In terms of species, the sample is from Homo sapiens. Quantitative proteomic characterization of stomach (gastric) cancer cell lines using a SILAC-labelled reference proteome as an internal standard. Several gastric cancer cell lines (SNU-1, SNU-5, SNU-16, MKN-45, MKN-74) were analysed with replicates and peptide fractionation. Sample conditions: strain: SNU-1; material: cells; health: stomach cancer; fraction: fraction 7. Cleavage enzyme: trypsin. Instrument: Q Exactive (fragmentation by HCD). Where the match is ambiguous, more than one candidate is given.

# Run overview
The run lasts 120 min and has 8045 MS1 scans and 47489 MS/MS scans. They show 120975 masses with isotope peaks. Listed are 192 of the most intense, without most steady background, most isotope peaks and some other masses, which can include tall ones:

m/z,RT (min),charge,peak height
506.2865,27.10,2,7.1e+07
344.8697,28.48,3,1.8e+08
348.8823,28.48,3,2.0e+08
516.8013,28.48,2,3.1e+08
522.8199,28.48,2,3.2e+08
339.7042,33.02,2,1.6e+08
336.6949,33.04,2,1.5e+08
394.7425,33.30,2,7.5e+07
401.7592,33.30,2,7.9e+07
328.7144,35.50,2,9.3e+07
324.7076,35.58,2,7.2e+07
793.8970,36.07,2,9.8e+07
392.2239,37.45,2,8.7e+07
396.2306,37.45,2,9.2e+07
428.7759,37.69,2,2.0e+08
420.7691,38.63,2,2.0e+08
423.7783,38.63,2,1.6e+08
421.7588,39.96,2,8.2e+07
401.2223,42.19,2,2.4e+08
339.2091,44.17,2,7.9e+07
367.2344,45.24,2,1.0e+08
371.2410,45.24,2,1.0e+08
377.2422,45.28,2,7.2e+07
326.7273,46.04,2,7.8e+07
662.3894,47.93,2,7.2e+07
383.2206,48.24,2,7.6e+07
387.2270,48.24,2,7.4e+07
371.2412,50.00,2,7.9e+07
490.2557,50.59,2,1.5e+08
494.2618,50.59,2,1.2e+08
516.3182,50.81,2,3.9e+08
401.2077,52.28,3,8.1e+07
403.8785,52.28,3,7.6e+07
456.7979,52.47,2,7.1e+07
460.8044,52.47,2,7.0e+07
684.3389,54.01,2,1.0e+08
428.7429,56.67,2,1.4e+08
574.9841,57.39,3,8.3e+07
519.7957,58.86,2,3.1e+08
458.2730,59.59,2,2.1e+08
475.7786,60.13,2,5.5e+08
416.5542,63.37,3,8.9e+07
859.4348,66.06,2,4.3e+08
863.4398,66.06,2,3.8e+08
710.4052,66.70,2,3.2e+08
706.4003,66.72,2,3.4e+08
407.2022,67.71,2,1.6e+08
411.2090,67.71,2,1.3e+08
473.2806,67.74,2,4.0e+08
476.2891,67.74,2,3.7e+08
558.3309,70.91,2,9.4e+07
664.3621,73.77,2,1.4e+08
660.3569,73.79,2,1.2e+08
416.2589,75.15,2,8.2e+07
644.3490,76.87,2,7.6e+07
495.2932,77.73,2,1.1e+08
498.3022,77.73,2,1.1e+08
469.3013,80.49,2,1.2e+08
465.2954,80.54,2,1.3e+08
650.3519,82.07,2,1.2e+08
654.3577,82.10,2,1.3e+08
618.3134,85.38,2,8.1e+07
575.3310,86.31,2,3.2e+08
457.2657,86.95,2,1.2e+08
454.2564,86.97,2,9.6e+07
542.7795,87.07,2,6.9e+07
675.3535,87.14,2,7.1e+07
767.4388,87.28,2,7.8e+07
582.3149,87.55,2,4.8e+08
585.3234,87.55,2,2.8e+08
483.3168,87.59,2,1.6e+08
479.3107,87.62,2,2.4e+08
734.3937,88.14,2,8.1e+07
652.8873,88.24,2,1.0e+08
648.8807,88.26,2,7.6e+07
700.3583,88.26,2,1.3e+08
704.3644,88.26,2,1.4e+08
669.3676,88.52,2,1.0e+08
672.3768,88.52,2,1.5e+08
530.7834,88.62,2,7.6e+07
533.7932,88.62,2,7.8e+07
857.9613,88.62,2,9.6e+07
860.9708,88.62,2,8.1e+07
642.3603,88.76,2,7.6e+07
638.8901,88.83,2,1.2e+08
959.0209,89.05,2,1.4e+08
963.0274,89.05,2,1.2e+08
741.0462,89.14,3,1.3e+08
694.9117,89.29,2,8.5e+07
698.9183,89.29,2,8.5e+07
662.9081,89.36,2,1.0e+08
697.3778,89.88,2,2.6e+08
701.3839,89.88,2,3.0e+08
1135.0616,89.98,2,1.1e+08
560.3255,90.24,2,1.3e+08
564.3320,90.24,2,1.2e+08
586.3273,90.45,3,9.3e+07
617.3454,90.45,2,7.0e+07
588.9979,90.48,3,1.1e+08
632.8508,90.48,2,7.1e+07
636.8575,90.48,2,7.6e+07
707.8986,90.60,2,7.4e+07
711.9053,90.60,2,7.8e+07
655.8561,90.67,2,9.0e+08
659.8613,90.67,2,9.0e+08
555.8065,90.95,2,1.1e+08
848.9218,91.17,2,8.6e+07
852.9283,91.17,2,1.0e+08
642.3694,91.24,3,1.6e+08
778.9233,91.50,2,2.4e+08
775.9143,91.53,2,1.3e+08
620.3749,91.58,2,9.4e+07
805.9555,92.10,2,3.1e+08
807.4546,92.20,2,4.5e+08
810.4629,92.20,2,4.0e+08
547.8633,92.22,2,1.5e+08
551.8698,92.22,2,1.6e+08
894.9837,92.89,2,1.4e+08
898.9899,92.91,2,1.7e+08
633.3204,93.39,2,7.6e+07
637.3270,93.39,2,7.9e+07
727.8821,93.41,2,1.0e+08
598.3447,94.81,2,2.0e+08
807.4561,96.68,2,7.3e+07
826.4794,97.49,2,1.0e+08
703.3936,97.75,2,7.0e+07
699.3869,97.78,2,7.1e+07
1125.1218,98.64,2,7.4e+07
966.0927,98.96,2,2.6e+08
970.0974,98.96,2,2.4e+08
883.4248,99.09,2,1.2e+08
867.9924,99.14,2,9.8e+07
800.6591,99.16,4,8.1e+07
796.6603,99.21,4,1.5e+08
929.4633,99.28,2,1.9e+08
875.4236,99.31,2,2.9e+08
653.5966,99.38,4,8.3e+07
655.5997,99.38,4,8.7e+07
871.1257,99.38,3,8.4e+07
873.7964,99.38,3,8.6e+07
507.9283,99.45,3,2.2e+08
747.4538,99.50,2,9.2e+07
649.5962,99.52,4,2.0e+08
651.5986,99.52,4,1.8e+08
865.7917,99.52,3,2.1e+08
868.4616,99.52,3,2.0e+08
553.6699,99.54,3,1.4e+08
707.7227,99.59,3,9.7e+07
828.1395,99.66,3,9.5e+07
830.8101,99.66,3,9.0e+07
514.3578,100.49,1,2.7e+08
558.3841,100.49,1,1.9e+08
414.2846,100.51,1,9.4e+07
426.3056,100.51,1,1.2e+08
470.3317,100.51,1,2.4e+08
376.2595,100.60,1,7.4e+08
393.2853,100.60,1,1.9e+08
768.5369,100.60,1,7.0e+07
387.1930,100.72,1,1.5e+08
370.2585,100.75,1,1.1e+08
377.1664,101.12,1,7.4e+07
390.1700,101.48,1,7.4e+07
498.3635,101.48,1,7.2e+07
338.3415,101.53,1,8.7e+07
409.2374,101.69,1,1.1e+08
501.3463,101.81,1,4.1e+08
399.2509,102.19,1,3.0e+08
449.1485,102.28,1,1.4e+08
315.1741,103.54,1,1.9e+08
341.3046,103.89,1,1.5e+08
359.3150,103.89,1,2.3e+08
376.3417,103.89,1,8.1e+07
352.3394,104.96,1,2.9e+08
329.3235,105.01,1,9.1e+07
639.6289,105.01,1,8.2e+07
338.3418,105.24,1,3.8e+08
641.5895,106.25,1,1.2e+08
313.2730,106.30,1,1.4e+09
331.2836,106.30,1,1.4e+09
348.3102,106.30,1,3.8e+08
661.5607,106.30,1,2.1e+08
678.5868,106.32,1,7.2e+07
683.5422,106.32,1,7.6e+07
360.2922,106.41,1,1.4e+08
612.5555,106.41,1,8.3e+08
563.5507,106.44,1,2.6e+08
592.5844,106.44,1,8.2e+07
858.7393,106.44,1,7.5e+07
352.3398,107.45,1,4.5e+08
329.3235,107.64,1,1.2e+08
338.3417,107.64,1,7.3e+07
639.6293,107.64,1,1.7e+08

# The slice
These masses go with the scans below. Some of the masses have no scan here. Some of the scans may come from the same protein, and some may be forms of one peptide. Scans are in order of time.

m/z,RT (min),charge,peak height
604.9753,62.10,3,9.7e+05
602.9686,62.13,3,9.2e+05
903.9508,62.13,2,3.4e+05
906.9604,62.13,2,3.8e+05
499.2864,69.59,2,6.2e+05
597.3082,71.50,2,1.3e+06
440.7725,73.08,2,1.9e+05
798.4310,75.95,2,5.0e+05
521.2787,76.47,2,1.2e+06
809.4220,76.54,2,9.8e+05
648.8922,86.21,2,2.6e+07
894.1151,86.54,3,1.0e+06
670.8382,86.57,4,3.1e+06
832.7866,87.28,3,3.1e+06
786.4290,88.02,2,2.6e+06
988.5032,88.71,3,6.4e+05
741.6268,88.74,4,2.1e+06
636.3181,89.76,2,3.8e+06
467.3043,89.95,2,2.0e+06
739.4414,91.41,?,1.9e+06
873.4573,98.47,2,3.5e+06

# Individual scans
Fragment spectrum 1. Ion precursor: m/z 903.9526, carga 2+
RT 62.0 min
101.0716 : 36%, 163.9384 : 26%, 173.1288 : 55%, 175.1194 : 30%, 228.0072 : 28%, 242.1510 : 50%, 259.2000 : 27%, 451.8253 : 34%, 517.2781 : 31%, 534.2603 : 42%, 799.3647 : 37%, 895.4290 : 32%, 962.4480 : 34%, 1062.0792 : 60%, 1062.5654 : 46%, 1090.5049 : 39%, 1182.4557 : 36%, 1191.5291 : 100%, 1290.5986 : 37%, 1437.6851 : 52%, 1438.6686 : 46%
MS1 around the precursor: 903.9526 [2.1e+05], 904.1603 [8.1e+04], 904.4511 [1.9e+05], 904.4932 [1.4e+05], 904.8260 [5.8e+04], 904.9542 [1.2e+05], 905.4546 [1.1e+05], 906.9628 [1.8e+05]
Fragment ions: a2 (101.0716); y1 (175.1194); b3 (242.1510); b5 (517.2781); y5 (534.2603); y7 (799.3647); precursor-NH3++ (895.4290); y8 (962.4480); y9 (1090.5049); y10 (1191.5291); y11 (1290.5986); y12 (1437.6851)
Proposed peptide: GAIQFVTQYQHSSGQR
Confidence in the match: confident
From: Protein transport protein Sec23A (SEC23A, Q15436)

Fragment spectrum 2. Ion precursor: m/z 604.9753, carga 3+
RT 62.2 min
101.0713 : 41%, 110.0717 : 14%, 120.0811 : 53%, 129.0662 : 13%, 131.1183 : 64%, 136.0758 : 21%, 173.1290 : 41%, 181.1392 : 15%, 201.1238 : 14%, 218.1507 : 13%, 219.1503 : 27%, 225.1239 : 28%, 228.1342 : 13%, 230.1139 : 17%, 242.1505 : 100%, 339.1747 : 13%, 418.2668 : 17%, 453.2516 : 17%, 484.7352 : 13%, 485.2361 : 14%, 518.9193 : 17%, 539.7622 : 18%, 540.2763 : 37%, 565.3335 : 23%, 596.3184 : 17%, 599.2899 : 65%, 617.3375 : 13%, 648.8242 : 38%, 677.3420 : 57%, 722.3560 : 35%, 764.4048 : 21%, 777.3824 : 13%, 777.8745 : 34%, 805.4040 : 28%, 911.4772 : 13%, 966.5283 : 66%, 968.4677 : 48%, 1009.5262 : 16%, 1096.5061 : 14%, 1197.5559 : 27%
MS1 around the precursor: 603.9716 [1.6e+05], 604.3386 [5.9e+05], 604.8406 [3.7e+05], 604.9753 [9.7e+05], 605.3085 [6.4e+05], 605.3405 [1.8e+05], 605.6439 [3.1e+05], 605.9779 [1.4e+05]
Compared with scan 1, the neutral mass is about 6.01 Da heavier. Recurring here: that scan's b3. Shifted by that mass: that scan's y1 to 181.1392, y5 to 540.2763, y8 to 968.4677.
Fragment ions: a2 (101.0713); Imm-H (110.0717); Imm-F (120.0811); b2 (129.0662); Imm-Y (136.0758); int. VT-CO (173.1290); y1 (181.1392); int. VT (201.1238); int. TQ (230.1139); b3 (242.1505); y6++ (339.1747); y4 (453.2516); y8++ (484.7352); y8++ iso1 (485.2361); y9-H2O++ (539.7622); y5 (540.2763); y10++ (599.2899); y11++ (648.8242); y6 (677.3420); y12++ (722.3560); y13-H2O++ (777.3824); y13-NH3++ (777.8745); y7 (805.4040); y8 (968.4677)
Proposed peptide: GAIQFVTQYQHSSGQR[Label:13C(6)]
Confidence in the match: confident
From: Protein transport protein Sec23A (SEC23A, Q15436)

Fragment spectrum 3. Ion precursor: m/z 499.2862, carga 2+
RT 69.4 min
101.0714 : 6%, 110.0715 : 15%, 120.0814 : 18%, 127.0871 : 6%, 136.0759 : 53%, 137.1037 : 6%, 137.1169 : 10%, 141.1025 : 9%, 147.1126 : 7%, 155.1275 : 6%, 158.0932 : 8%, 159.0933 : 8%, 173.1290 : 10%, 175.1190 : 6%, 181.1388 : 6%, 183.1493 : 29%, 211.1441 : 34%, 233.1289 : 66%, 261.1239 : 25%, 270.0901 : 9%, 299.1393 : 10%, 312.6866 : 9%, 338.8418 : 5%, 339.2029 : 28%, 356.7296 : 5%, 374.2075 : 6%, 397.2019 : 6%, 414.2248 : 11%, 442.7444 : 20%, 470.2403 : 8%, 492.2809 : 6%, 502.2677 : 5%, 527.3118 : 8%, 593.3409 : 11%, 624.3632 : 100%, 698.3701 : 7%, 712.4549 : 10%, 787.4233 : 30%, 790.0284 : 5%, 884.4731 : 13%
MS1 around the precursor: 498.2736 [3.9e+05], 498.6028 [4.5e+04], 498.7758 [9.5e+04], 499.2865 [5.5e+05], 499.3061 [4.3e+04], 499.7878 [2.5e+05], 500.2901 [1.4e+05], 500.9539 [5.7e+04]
Fragment ions: Imm-Q (101.0714); Imm-Y (136.0759); y1-H2O (137.1169); y1 (155.1275); a2 (183.1493); b2 (211.1441); int. PY-CO (233.1289); int. PY (261.1239); y5++ (312.6866); int. PLQ (339.2029); b3 (374.2075); y3-NH3 (397.2019); y3 (414.2248); y7++ (442.7444); int. PLQM (470.2403); int. YPLQ (502.2677); y4 (527.3118); y5 (624.3632); y6 (787.4233); y7 (884.4731)
Proposed peptide: LPYPLQMK[Label:13C(6)15N(2)]
Confidence in the match: confident
From: Endoplasmic reticulum membrane protein complex subunit 7 (EMC7, Q9NPA0)

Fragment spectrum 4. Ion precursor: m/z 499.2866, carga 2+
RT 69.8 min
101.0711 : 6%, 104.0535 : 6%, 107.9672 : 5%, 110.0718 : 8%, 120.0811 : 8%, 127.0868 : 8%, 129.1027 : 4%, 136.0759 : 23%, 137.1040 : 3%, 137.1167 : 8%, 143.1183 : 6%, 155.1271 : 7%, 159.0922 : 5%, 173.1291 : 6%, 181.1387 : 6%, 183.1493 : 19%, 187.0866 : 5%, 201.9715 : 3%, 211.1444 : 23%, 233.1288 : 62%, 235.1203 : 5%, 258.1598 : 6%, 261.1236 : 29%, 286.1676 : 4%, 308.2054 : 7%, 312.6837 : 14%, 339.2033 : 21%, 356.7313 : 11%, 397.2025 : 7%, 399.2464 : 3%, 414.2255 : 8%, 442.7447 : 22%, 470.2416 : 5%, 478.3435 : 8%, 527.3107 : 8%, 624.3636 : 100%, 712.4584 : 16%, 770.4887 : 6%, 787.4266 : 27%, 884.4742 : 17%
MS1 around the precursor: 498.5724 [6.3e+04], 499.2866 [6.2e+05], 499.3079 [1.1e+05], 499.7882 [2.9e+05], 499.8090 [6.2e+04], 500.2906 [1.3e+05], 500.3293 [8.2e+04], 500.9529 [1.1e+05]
The same precursor as scan 3 and at about the same time. Shared peaks include that scan's y1, y3, y4, y5, y5++, y6, y7 and y7++.
Fragment ions: Imm-Q (101.0711); Imm-M (104.0535); Imm-Y (136.0759); y1-H2O (137.1167); y1 (155.1271); a2 (183.1493); b2 (211.1444); int. PY-CO (233.1288); int. PY (261.1236); y2 (286.1676); y5++ (312.6837); int. PLQ (339.2033); y3-NH3 (397.2025); y3 (414.2255); y7++ (442.7447); int. PLQM (470.2416); y4 (527.3107); y5 (624.3636); y6 (787.4266); y7 (884.4742)
Proposed peptide: LPYPLQMK[Label:13C(6)15N(2)]
Confidence in the match: confident
From: Endoplasmic reticulum membrane protein complex subunit 7 (EMC7, Q9NPA0)

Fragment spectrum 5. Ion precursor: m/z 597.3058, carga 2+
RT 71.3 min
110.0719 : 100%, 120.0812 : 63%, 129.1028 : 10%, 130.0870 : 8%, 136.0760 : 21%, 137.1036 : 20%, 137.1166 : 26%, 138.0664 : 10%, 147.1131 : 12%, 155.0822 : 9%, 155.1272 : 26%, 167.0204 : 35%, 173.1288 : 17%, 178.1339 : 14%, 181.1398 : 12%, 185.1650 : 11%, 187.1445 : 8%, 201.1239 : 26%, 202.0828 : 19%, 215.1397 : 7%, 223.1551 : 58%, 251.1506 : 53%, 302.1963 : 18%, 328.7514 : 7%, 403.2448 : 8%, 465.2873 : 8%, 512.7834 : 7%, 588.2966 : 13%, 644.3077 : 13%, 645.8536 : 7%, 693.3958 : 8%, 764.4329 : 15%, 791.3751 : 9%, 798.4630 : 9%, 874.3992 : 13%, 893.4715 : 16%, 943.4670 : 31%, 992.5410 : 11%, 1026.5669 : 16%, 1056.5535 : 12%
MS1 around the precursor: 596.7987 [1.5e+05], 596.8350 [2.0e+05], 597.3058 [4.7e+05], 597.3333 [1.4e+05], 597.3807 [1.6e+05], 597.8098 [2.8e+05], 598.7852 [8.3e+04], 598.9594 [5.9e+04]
Fragment ions: Imm-H (110.0719); Imm-F (120.0812); Imm-Y (136.0760); y1-H2O (137.1166); y1 (155.1272); int. LT-CO (187.1445); int. LT (215.1397); a2 (223.1551); b2 (251.1506); y2 (302.1963); y3 (403.2448); b5 (644.3077); b6 (791.3751); y7 (943.4670); y8 (1056.5535)
Proposed peptide: HLTEYFTFK[Label:13C(6)15N(2)]
Confidence in the match: confident
From: Protein phosphatase 3 catalytic subunit alpha (PPP3CA, Q08209) (or a close relative)

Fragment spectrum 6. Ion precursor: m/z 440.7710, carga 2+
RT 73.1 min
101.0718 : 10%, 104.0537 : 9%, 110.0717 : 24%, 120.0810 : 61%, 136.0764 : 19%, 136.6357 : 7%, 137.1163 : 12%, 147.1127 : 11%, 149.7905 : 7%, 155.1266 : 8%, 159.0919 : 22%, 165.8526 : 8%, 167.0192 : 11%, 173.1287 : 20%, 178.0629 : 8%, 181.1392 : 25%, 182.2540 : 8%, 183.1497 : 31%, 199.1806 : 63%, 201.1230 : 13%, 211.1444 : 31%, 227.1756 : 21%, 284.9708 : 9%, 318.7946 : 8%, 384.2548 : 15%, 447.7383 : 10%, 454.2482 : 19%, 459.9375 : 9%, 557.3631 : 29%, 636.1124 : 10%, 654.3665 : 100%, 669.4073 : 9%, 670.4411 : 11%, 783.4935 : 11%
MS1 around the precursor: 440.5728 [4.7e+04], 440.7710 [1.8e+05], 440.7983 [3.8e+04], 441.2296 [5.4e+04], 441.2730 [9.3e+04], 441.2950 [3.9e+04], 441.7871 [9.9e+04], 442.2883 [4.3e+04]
Fragment ions: Imm-W (159.0919); y1 (181.1392); a2 (199.1806); b2 (227.1756); y3 (454.2482); y5 (654.3665)
Proposed peptide: LISIWSR[Label:13C(6)]
Confidence in the match: probable
From: Small subunit processome component 20 homolog (UTP20, O75691)

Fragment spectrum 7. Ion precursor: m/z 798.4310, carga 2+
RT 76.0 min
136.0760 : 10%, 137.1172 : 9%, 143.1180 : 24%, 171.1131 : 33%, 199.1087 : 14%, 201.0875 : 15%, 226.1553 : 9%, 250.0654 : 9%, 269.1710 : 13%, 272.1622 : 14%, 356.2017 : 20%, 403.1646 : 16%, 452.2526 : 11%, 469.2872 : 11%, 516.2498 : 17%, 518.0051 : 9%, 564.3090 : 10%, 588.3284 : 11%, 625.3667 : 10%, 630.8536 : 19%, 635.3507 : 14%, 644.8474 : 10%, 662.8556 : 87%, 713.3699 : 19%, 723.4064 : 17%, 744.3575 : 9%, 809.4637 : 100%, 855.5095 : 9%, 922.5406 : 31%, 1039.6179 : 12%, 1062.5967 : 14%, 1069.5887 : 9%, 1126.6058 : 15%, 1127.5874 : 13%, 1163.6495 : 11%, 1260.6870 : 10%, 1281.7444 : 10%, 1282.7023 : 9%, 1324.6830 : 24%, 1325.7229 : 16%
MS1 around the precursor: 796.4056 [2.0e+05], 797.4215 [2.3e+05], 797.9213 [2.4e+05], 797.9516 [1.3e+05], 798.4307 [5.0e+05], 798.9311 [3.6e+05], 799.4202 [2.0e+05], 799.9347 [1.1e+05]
Fragment ions: y1-H2O (137.1172); a2 (143.1180); b2 (171.1131); int. TP (199.1087); y3 (269.1710); b3 (272.1622); y4 (356.2017); int. PTGM[Oxidation] (403.1646); b5-H2O (452.2526); y5 (469.2872); int. PTGM[Oxidation]L (516.2498); y7 (625.3667); y14-CH4SO++ (630.8536); y14++ (662.8556); y15++ (713.3699); b8-CH4SO (723.4064); y9 (809.4637); y10 (922.5406); y11 (1069.5887); y12 (1126.6058); b12 (1127.5874); y13-CH4SO (1163.6495); y14 (1324.6830)
Proposed peptide: GLTPTGM[Oxidation]LPSGVLSGGK[Label:13C(6)15N(2)]
Confidence in the match: confident
From: Protein phosphatase 3 catalytic subunit alpha (PPP3CA, Q08209)

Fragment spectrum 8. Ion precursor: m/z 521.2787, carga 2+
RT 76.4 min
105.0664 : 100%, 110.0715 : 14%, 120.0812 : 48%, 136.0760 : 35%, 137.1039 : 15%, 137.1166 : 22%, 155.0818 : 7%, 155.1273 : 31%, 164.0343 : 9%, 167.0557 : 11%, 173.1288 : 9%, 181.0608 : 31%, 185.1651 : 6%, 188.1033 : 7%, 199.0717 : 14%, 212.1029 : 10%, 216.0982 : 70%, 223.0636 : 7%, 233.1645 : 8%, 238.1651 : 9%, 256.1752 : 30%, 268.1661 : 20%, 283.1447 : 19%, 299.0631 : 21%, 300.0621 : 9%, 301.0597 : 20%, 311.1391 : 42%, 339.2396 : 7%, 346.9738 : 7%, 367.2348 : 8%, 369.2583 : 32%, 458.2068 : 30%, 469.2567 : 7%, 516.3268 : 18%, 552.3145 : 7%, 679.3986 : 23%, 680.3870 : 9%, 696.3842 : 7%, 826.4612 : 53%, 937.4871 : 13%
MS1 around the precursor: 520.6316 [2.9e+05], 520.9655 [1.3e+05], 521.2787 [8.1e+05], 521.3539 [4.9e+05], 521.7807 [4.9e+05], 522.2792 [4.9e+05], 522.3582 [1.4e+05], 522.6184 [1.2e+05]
Fragment ions: Imm-F (120.0812); Imm-Y (136.0760); y1-H2O (137.1166); y1 (155.1273); a2 (188.1033); b2-NH3 (199.0717); b2 (216.0982); y2-H2O (238.1651); y2 (256.1752); int. FY-CO (283.1447); int. FY (311.1391); y3 (369.2583); int. FYF (458.2068); y4 (516.3268); y5 (679.3986); y6 (826.4612); y7-NH3 (937.4871)
Proposed peptide: SQFYFLTK[Label:13C(6)15N(2)]
Confidence in the match: confident
From: WD repeat-containing protein 75 (WDR75, Q8IWA0)

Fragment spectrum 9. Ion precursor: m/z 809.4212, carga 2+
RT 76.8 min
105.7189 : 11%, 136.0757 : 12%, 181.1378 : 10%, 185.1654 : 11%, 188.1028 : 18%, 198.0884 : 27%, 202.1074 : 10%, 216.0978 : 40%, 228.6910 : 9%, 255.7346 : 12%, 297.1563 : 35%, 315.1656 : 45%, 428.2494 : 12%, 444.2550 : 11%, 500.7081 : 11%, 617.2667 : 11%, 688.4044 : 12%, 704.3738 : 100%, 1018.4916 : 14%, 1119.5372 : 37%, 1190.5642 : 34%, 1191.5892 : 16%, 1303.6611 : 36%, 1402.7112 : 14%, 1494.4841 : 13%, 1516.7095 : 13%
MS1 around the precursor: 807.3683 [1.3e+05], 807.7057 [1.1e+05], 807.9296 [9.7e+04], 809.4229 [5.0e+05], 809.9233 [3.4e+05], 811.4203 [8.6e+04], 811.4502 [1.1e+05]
Fragment ions: Imm-Y (136.0757); a2 (188.1028); b2-H2O (198.0884); b2 (216.0978); b3-H2O (297.1563); b3 (315.1656); b4 (428.2494); y4 (444.2550); y6 (704.3738); y8 (1018.4916); y9 (1119.5372); y11 (1303.6611)
Proposed peptide: NTVLATWQPYTTSK[Label:13C(6)15N(2)]
Confidence in the match: confident
From: Eukaryotic translation initiation factor 2A (EIF2A, Q9BY44)

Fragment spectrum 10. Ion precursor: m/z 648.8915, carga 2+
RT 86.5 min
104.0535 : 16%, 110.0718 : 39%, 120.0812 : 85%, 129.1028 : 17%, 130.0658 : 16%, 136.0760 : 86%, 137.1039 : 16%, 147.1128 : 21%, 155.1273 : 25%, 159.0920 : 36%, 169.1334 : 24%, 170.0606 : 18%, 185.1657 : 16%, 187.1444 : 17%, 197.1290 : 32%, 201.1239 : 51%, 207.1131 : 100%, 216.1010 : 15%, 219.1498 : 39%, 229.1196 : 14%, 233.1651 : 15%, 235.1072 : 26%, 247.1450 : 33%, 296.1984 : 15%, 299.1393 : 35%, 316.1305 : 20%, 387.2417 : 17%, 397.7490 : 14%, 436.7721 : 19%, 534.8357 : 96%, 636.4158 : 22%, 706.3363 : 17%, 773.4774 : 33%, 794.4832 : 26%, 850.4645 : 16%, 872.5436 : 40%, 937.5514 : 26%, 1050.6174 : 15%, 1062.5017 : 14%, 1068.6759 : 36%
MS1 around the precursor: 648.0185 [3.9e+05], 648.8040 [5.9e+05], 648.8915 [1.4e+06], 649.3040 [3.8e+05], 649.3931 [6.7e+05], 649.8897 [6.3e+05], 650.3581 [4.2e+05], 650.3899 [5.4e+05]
Fragment ions: Imm-H (110.0718); a2 (201.1239); b2 (229.1196); int. PVV (296.1984); y6++ (387.2417); y7++ (436.7721); y9++ (534.8357); y5 (636.4158); y6 (773.4774); y7 (872.5436); y9 (1068.6759)
Proposed peptide: DIPVVHQLLTR[Label:13C(6)]
Confidence in the match: possible
From: Glycylpeptide N-tetradecanoyltransferase 1 (NMT1, P30419), if the peptide is right

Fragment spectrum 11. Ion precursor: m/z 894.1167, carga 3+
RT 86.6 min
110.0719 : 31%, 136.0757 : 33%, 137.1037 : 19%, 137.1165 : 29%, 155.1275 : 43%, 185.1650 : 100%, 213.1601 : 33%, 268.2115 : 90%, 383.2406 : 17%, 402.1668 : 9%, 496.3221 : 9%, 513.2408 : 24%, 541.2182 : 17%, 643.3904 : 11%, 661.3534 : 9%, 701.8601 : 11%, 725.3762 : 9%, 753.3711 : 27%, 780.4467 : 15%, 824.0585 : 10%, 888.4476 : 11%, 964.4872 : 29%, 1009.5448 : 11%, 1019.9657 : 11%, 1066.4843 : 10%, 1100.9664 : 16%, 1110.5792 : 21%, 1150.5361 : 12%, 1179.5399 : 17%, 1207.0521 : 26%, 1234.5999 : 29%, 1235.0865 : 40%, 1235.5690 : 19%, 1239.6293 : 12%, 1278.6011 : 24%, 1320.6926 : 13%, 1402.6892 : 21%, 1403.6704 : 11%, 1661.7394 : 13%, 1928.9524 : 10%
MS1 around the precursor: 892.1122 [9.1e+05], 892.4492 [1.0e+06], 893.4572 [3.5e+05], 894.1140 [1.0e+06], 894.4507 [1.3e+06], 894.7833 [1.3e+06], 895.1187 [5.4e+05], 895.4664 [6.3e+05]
Fragment ions: Imm-H (110.0719); Imm-Y (136.0757); y1-H2O (137.1165); y1 (155.1275); a2 (185.1650); b2 (213.1601); y2 (268.2115); y3 (383.2406); y4 (496.3221); y5 (643.3904); y11++ (701.8601); a7 (725.3762); b7 (753.3711); y6 (780.4467); precursor-NH3+++ (888.4476); y18++ (964.4872); y8 (1009.5448); b13 (1179.5399); b23++ (1207.0521); y23++ (1234.5999); y10 (1239.6293); b14 (1278.6011); y11 (1402.6892)
Proposed peptide: LVSGMQHPGSAGGVYETTQHFIDIK[Label:13C(6)15N(2)]
Confidence in the match: confident
From: Protein ERGIC-53 (LMAN1, P49257)

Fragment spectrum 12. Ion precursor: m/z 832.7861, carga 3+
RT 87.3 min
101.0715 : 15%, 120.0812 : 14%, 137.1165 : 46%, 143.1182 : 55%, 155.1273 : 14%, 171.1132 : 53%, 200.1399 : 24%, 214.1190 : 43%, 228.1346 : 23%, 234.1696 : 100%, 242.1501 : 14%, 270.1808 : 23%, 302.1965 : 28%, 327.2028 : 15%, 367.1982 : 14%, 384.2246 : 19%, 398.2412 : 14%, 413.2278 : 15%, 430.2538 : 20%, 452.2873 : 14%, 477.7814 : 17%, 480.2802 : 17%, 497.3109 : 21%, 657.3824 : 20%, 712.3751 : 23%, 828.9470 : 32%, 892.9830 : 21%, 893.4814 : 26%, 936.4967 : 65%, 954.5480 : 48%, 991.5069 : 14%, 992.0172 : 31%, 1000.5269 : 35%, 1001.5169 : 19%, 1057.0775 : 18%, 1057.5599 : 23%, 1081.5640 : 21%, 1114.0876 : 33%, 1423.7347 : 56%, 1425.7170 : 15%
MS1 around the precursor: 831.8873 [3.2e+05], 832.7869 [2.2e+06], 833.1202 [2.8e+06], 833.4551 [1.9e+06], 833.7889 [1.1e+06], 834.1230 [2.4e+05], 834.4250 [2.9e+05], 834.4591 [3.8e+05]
Fragment ions: Imm-Q (101.0715); Imm-F (120.0812); y1-H2O (137.1165); a2 (143.1182); y1 (155.1273); b2 (171.1132); int. NL-CO (200.1399); int. VN (214.1190); int. NL (228.1346); int. PK[Label:13C(6)15N(2)] (234.1696); int. LQ (242.1501); b3 (270.1808); y2 (302.1965); int. LVN (327.2028); b4-NH3 (367.1982); b4 (384.2246); y3-NH3 (413.2278); y3 (430.2538); y8++ (477.7814); b5-NH3 (480.2802); b5 (497.3109); y5 (657.3824); y12++ (712.3751); y14++ (828.9470); y16++ (892.9830); y16++ iso1 (893.4814); y17++ (936.4967); y8 (954.5480); y18-H2O++ (991.5069); y18-NH3++ (992.0172); y18++ (1000.5269); y19++ (1057.0775); y20++ (1114.0876); y12 (1423.7347)
Proposed peptide: GLVNLQSGAPK[Label:13C(6)15N(2)]PEENPSLNIQFK[Label:13C(6)15N(2)]
Confidence in the match: confident
From: AP-3 complex subunit mu-1 (AP3M1, Q9Y2T2)

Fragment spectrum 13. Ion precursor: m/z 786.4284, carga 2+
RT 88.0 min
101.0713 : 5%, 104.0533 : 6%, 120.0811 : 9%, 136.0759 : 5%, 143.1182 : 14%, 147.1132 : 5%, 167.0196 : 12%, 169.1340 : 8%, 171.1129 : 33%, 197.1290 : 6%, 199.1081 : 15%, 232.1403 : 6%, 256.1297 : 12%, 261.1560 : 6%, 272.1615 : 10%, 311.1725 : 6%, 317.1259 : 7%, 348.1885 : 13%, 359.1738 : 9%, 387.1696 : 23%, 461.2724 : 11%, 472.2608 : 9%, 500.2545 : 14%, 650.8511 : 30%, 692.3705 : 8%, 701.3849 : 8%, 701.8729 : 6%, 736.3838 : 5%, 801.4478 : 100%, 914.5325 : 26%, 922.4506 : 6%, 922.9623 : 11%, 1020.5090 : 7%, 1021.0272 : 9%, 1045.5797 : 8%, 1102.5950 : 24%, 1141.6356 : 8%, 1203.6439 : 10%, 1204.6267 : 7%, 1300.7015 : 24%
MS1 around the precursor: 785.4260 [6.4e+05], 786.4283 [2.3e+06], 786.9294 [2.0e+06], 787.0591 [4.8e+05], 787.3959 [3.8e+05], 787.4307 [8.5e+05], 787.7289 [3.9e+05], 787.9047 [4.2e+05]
Compared with scan 7, the neutral mass is about 24.01 Da lighter. Recurring here: that scan's b2 and b3. Shifted by that mass, divided by the ion's charge: scan 7's y11 to 1045.5797, y12 to 1102.5950, y14 to 1300.7015, y14++ to 650.8511.
Fragment ions: Imm-M (104.0533); a2 (143.1182); y1 (147.1132); b2 (171.1129); int. TP (199.1081); int. PTG (256.1297); y3 (261.1560); b3 (272.1615); y4 (348.1885); int. PTGM (387.1696); y5 (461.2724); int. PTGML (500.2545); y14++ (650.8511); y15-H2O++ (692.3705); y9 (801.4478); y10 (914.5325); y11 (1045.5797); y12 (1102.5950); y13 (1203.6439); y14 (1300.7015)
Proposed peptide: GLTPTGMLPSGVLSGGK
Confidence in the match: confident
From: Protein phosphatase 3 catalytic subunit alpha (PPP3CA, Q08209)

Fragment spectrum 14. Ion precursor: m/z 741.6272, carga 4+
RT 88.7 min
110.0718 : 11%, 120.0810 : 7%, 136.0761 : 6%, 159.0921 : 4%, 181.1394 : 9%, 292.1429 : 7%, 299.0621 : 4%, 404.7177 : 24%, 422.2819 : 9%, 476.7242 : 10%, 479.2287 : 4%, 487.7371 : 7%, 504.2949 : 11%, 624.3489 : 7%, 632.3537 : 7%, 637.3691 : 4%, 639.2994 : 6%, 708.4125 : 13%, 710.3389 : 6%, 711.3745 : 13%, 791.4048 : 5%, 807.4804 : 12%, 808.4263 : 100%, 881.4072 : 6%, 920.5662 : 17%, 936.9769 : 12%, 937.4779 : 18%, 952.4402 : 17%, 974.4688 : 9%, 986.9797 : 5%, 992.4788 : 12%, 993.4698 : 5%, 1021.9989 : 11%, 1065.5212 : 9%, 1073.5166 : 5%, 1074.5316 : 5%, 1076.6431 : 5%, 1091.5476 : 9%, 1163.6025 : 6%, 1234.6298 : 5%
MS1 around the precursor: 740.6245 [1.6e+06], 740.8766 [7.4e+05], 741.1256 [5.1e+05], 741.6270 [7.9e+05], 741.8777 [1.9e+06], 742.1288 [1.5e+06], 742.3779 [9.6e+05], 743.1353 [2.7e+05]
Fragment ions: Imm-H (110.0718); Imm-F (120.0810); Imm-W (159.0921); y1 (181.1394); b3 (292.1429); y7++ (404.7177); y3 (422.2819); b10-H2O++ (487.7371); b5 (504.2949); y5 (624.3489); b6 (632.3537); int. PFWAHA (710.3389); y6 (711.3745); y7-NH3 (791.4048); y7 (808.4263); y17++ (936.9769); y17++ iso1 (937.4779); b10-H2O (974.4688); b10 (992.4788); b20++ (1021.9989); b11-NH3 (1074.5316); b11 (1091.5476); y11 (1163.6025)
Proposed peptide: GPHLVQSDGTVPFWAHAGNAIPSSDQIR[Label:13C(6)]
Confidence in the match: probable
From: Protein ERGIC-53 (LMAN1, P49257)

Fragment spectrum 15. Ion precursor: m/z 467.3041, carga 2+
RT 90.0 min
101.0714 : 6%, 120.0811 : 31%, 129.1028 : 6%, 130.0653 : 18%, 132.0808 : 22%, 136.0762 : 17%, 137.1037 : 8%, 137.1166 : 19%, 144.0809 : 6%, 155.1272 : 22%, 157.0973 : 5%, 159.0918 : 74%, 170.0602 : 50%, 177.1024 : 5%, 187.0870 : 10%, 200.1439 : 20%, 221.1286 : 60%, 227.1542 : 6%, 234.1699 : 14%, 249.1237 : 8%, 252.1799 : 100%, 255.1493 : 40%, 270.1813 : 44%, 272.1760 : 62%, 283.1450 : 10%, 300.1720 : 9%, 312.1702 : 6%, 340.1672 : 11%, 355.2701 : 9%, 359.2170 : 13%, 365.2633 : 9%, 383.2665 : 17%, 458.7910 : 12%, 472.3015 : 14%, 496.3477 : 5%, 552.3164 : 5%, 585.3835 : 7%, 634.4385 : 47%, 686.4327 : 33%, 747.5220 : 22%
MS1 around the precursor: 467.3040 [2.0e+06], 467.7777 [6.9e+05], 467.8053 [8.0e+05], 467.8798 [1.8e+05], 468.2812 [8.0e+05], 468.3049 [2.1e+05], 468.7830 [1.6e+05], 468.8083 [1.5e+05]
Fragment ions: int. GV-CO (129.1028); y1-H2O (137.1166); y1 (155.1272); int. GV (157.0973); Imm-W (159.0918); y2-H2O (234.1699); y2 (252.1799); int. LGV (270.1813); a2 (272.1760); b2 (300.1720); y3 (365.2633); int. LGVL (383.2665); precursor-NH3++ (458.7910); y6 (634.4385); y7 (747.5220)
Proposed peptide: WLGVLLPK[Label:13C(6)15N(2)]
Confidence in the match: confident
From: Beta-galactosidase (GLB1, P16278)

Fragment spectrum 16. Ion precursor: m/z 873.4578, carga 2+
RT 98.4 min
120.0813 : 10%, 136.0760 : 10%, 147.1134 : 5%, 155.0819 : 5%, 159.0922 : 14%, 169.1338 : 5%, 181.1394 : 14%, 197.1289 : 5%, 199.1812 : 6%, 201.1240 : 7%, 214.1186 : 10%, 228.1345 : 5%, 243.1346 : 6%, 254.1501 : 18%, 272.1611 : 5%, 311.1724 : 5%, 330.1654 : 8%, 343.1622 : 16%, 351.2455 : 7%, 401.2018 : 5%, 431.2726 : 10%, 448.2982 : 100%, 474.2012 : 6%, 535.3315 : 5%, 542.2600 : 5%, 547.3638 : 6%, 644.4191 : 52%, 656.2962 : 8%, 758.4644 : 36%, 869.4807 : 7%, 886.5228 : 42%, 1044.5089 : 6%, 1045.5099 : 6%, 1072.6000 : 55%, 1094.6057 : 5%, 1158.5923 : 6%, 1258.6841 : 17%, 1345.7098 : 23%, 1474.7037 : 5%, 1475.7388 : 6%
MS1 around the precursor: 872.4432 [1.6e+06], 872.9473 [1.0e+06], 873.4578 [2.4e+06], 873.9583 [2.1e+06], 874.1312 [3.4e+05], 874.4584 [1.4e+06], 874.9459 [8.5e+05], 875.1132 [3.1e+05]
Fragment ions: int. PG (155.0819); Imm-W (159.0922); int. PV-CO (169.1338); y1 (181.1394); int. PV (197.1289); int. SL (201.1240); int. LE (243.1346); b3-H2O (254.1501); b3 (272.1611); int. NPV (311.1724); int. SLE (330.1654); y3 (351.2455); b4 (401.2018); y4-NH3 (431.2726); y4 (448.2982); y5 (547.3638); y6 (644.4191); y7 (758.4644); y8 (886.5228); y9 (1072.6000); y10 (1258.6841); y11 (1345.7098)
Proposed peptide: ASLESWWQNPVPGLR[Label:13C(6)]
Confidence in the match: confident
From: 2'-5'-oligoadenylate synthase 3 (OAS3, Q9Y6K5)

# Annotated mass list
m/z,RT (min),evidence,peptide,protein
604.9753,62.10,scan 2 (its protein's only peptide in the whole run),GAIQFVTQYQHSSGQR[Label:13C(6)],SEC23A (rests on one peptide)
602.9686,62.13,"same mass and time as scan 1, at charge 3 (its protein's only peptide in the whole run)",GAIQFVTQYQHSSGQR,SEC23A (rests on one peptide)
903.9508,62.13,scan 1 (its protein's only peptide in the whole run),GAIQFVTQYQHSSGQR,SEC23A (rests on one peptide)
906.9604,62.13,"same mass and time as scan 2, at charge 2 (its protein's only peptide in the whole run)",GAIQFVTQYQHSSGQR[Label:13C(6)],SEC23A (rests on one peptide)
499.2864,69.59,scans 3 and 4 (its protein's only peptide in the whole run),LPYPLQMK[Label:13C(6)15N(2)],EMC7 (rests on one peptide)
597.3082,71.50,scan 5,HLTEYFTFK[Label:13C(6)15N(2)],PPP3CA (or a close relative)
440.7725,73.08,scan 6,LISIWSR[Label:13C(6)],UTP20
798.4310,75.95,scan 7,GLTPTGM[Oxidation]LPSGVLSGGK[Label:13C(6)15N(2)],PPP3CA
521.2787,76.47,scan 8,SQFYFLTK[Label:13C(6)15N(2)],WDR75
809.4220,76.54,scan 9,NTVLATWQPYTTSK[Label:13C(6)15N(2)],EIF2A
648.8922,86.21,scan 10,DIPVVHQLLTR[Label:13C(6)] (uncertain),"NMT1, if the peptide is right"
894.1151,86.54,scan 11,LVSGMQHPGSAGGVYETTQHFIDIK[Label:13C(6)15N(2)],LMAN1
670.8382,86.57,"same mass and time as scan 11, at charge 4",LVSGMQHPGSAGGVYETTQHFIDIK[Label:13C(6)15N(2)],LMAN1
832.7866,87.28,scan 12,GLVNLQSGAPK[Label:13C(6)15N(2)]PEENPSLNIQFK[Label:13C(6)15N(2)],AP3M1
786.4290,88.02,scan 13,GLTPTGMLPSGVLSGGK,PPP3CA
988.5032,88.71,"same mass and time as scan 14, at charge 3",GPHLVQSDGTVPFWAHAGNAIPSSDQIR[Label:13C(6)],LMAN1
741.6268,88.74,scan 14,GPHLVQSDGTVPFWAHAGNAIPSSDQIR[Label:13C(6)],LMAN1
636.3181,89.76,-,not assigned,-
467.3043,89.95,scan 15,WLGVLLPK[Label:13C(6)15N(2)],GLB1
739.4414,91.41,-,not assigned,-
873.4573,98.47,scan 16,ASLESWWQNPVPGLR[Label:13C(6)],OAS3

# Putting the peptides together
- Scans 5, 7 and 13: 2 peptides of Protein phosphatase 3 catalytic subunit alpha (PPP3CA, Q08209). These scans cover residues 155-163 and 425-441 of its 521 residues. 1 of the peptides could also come from a close relative.
- Scans 11 and 14: 2 peptides of Protein ERGIC-53 (LMAN1, P49257). These scans cover residues 54-81 and 416-440 of its 510 residues.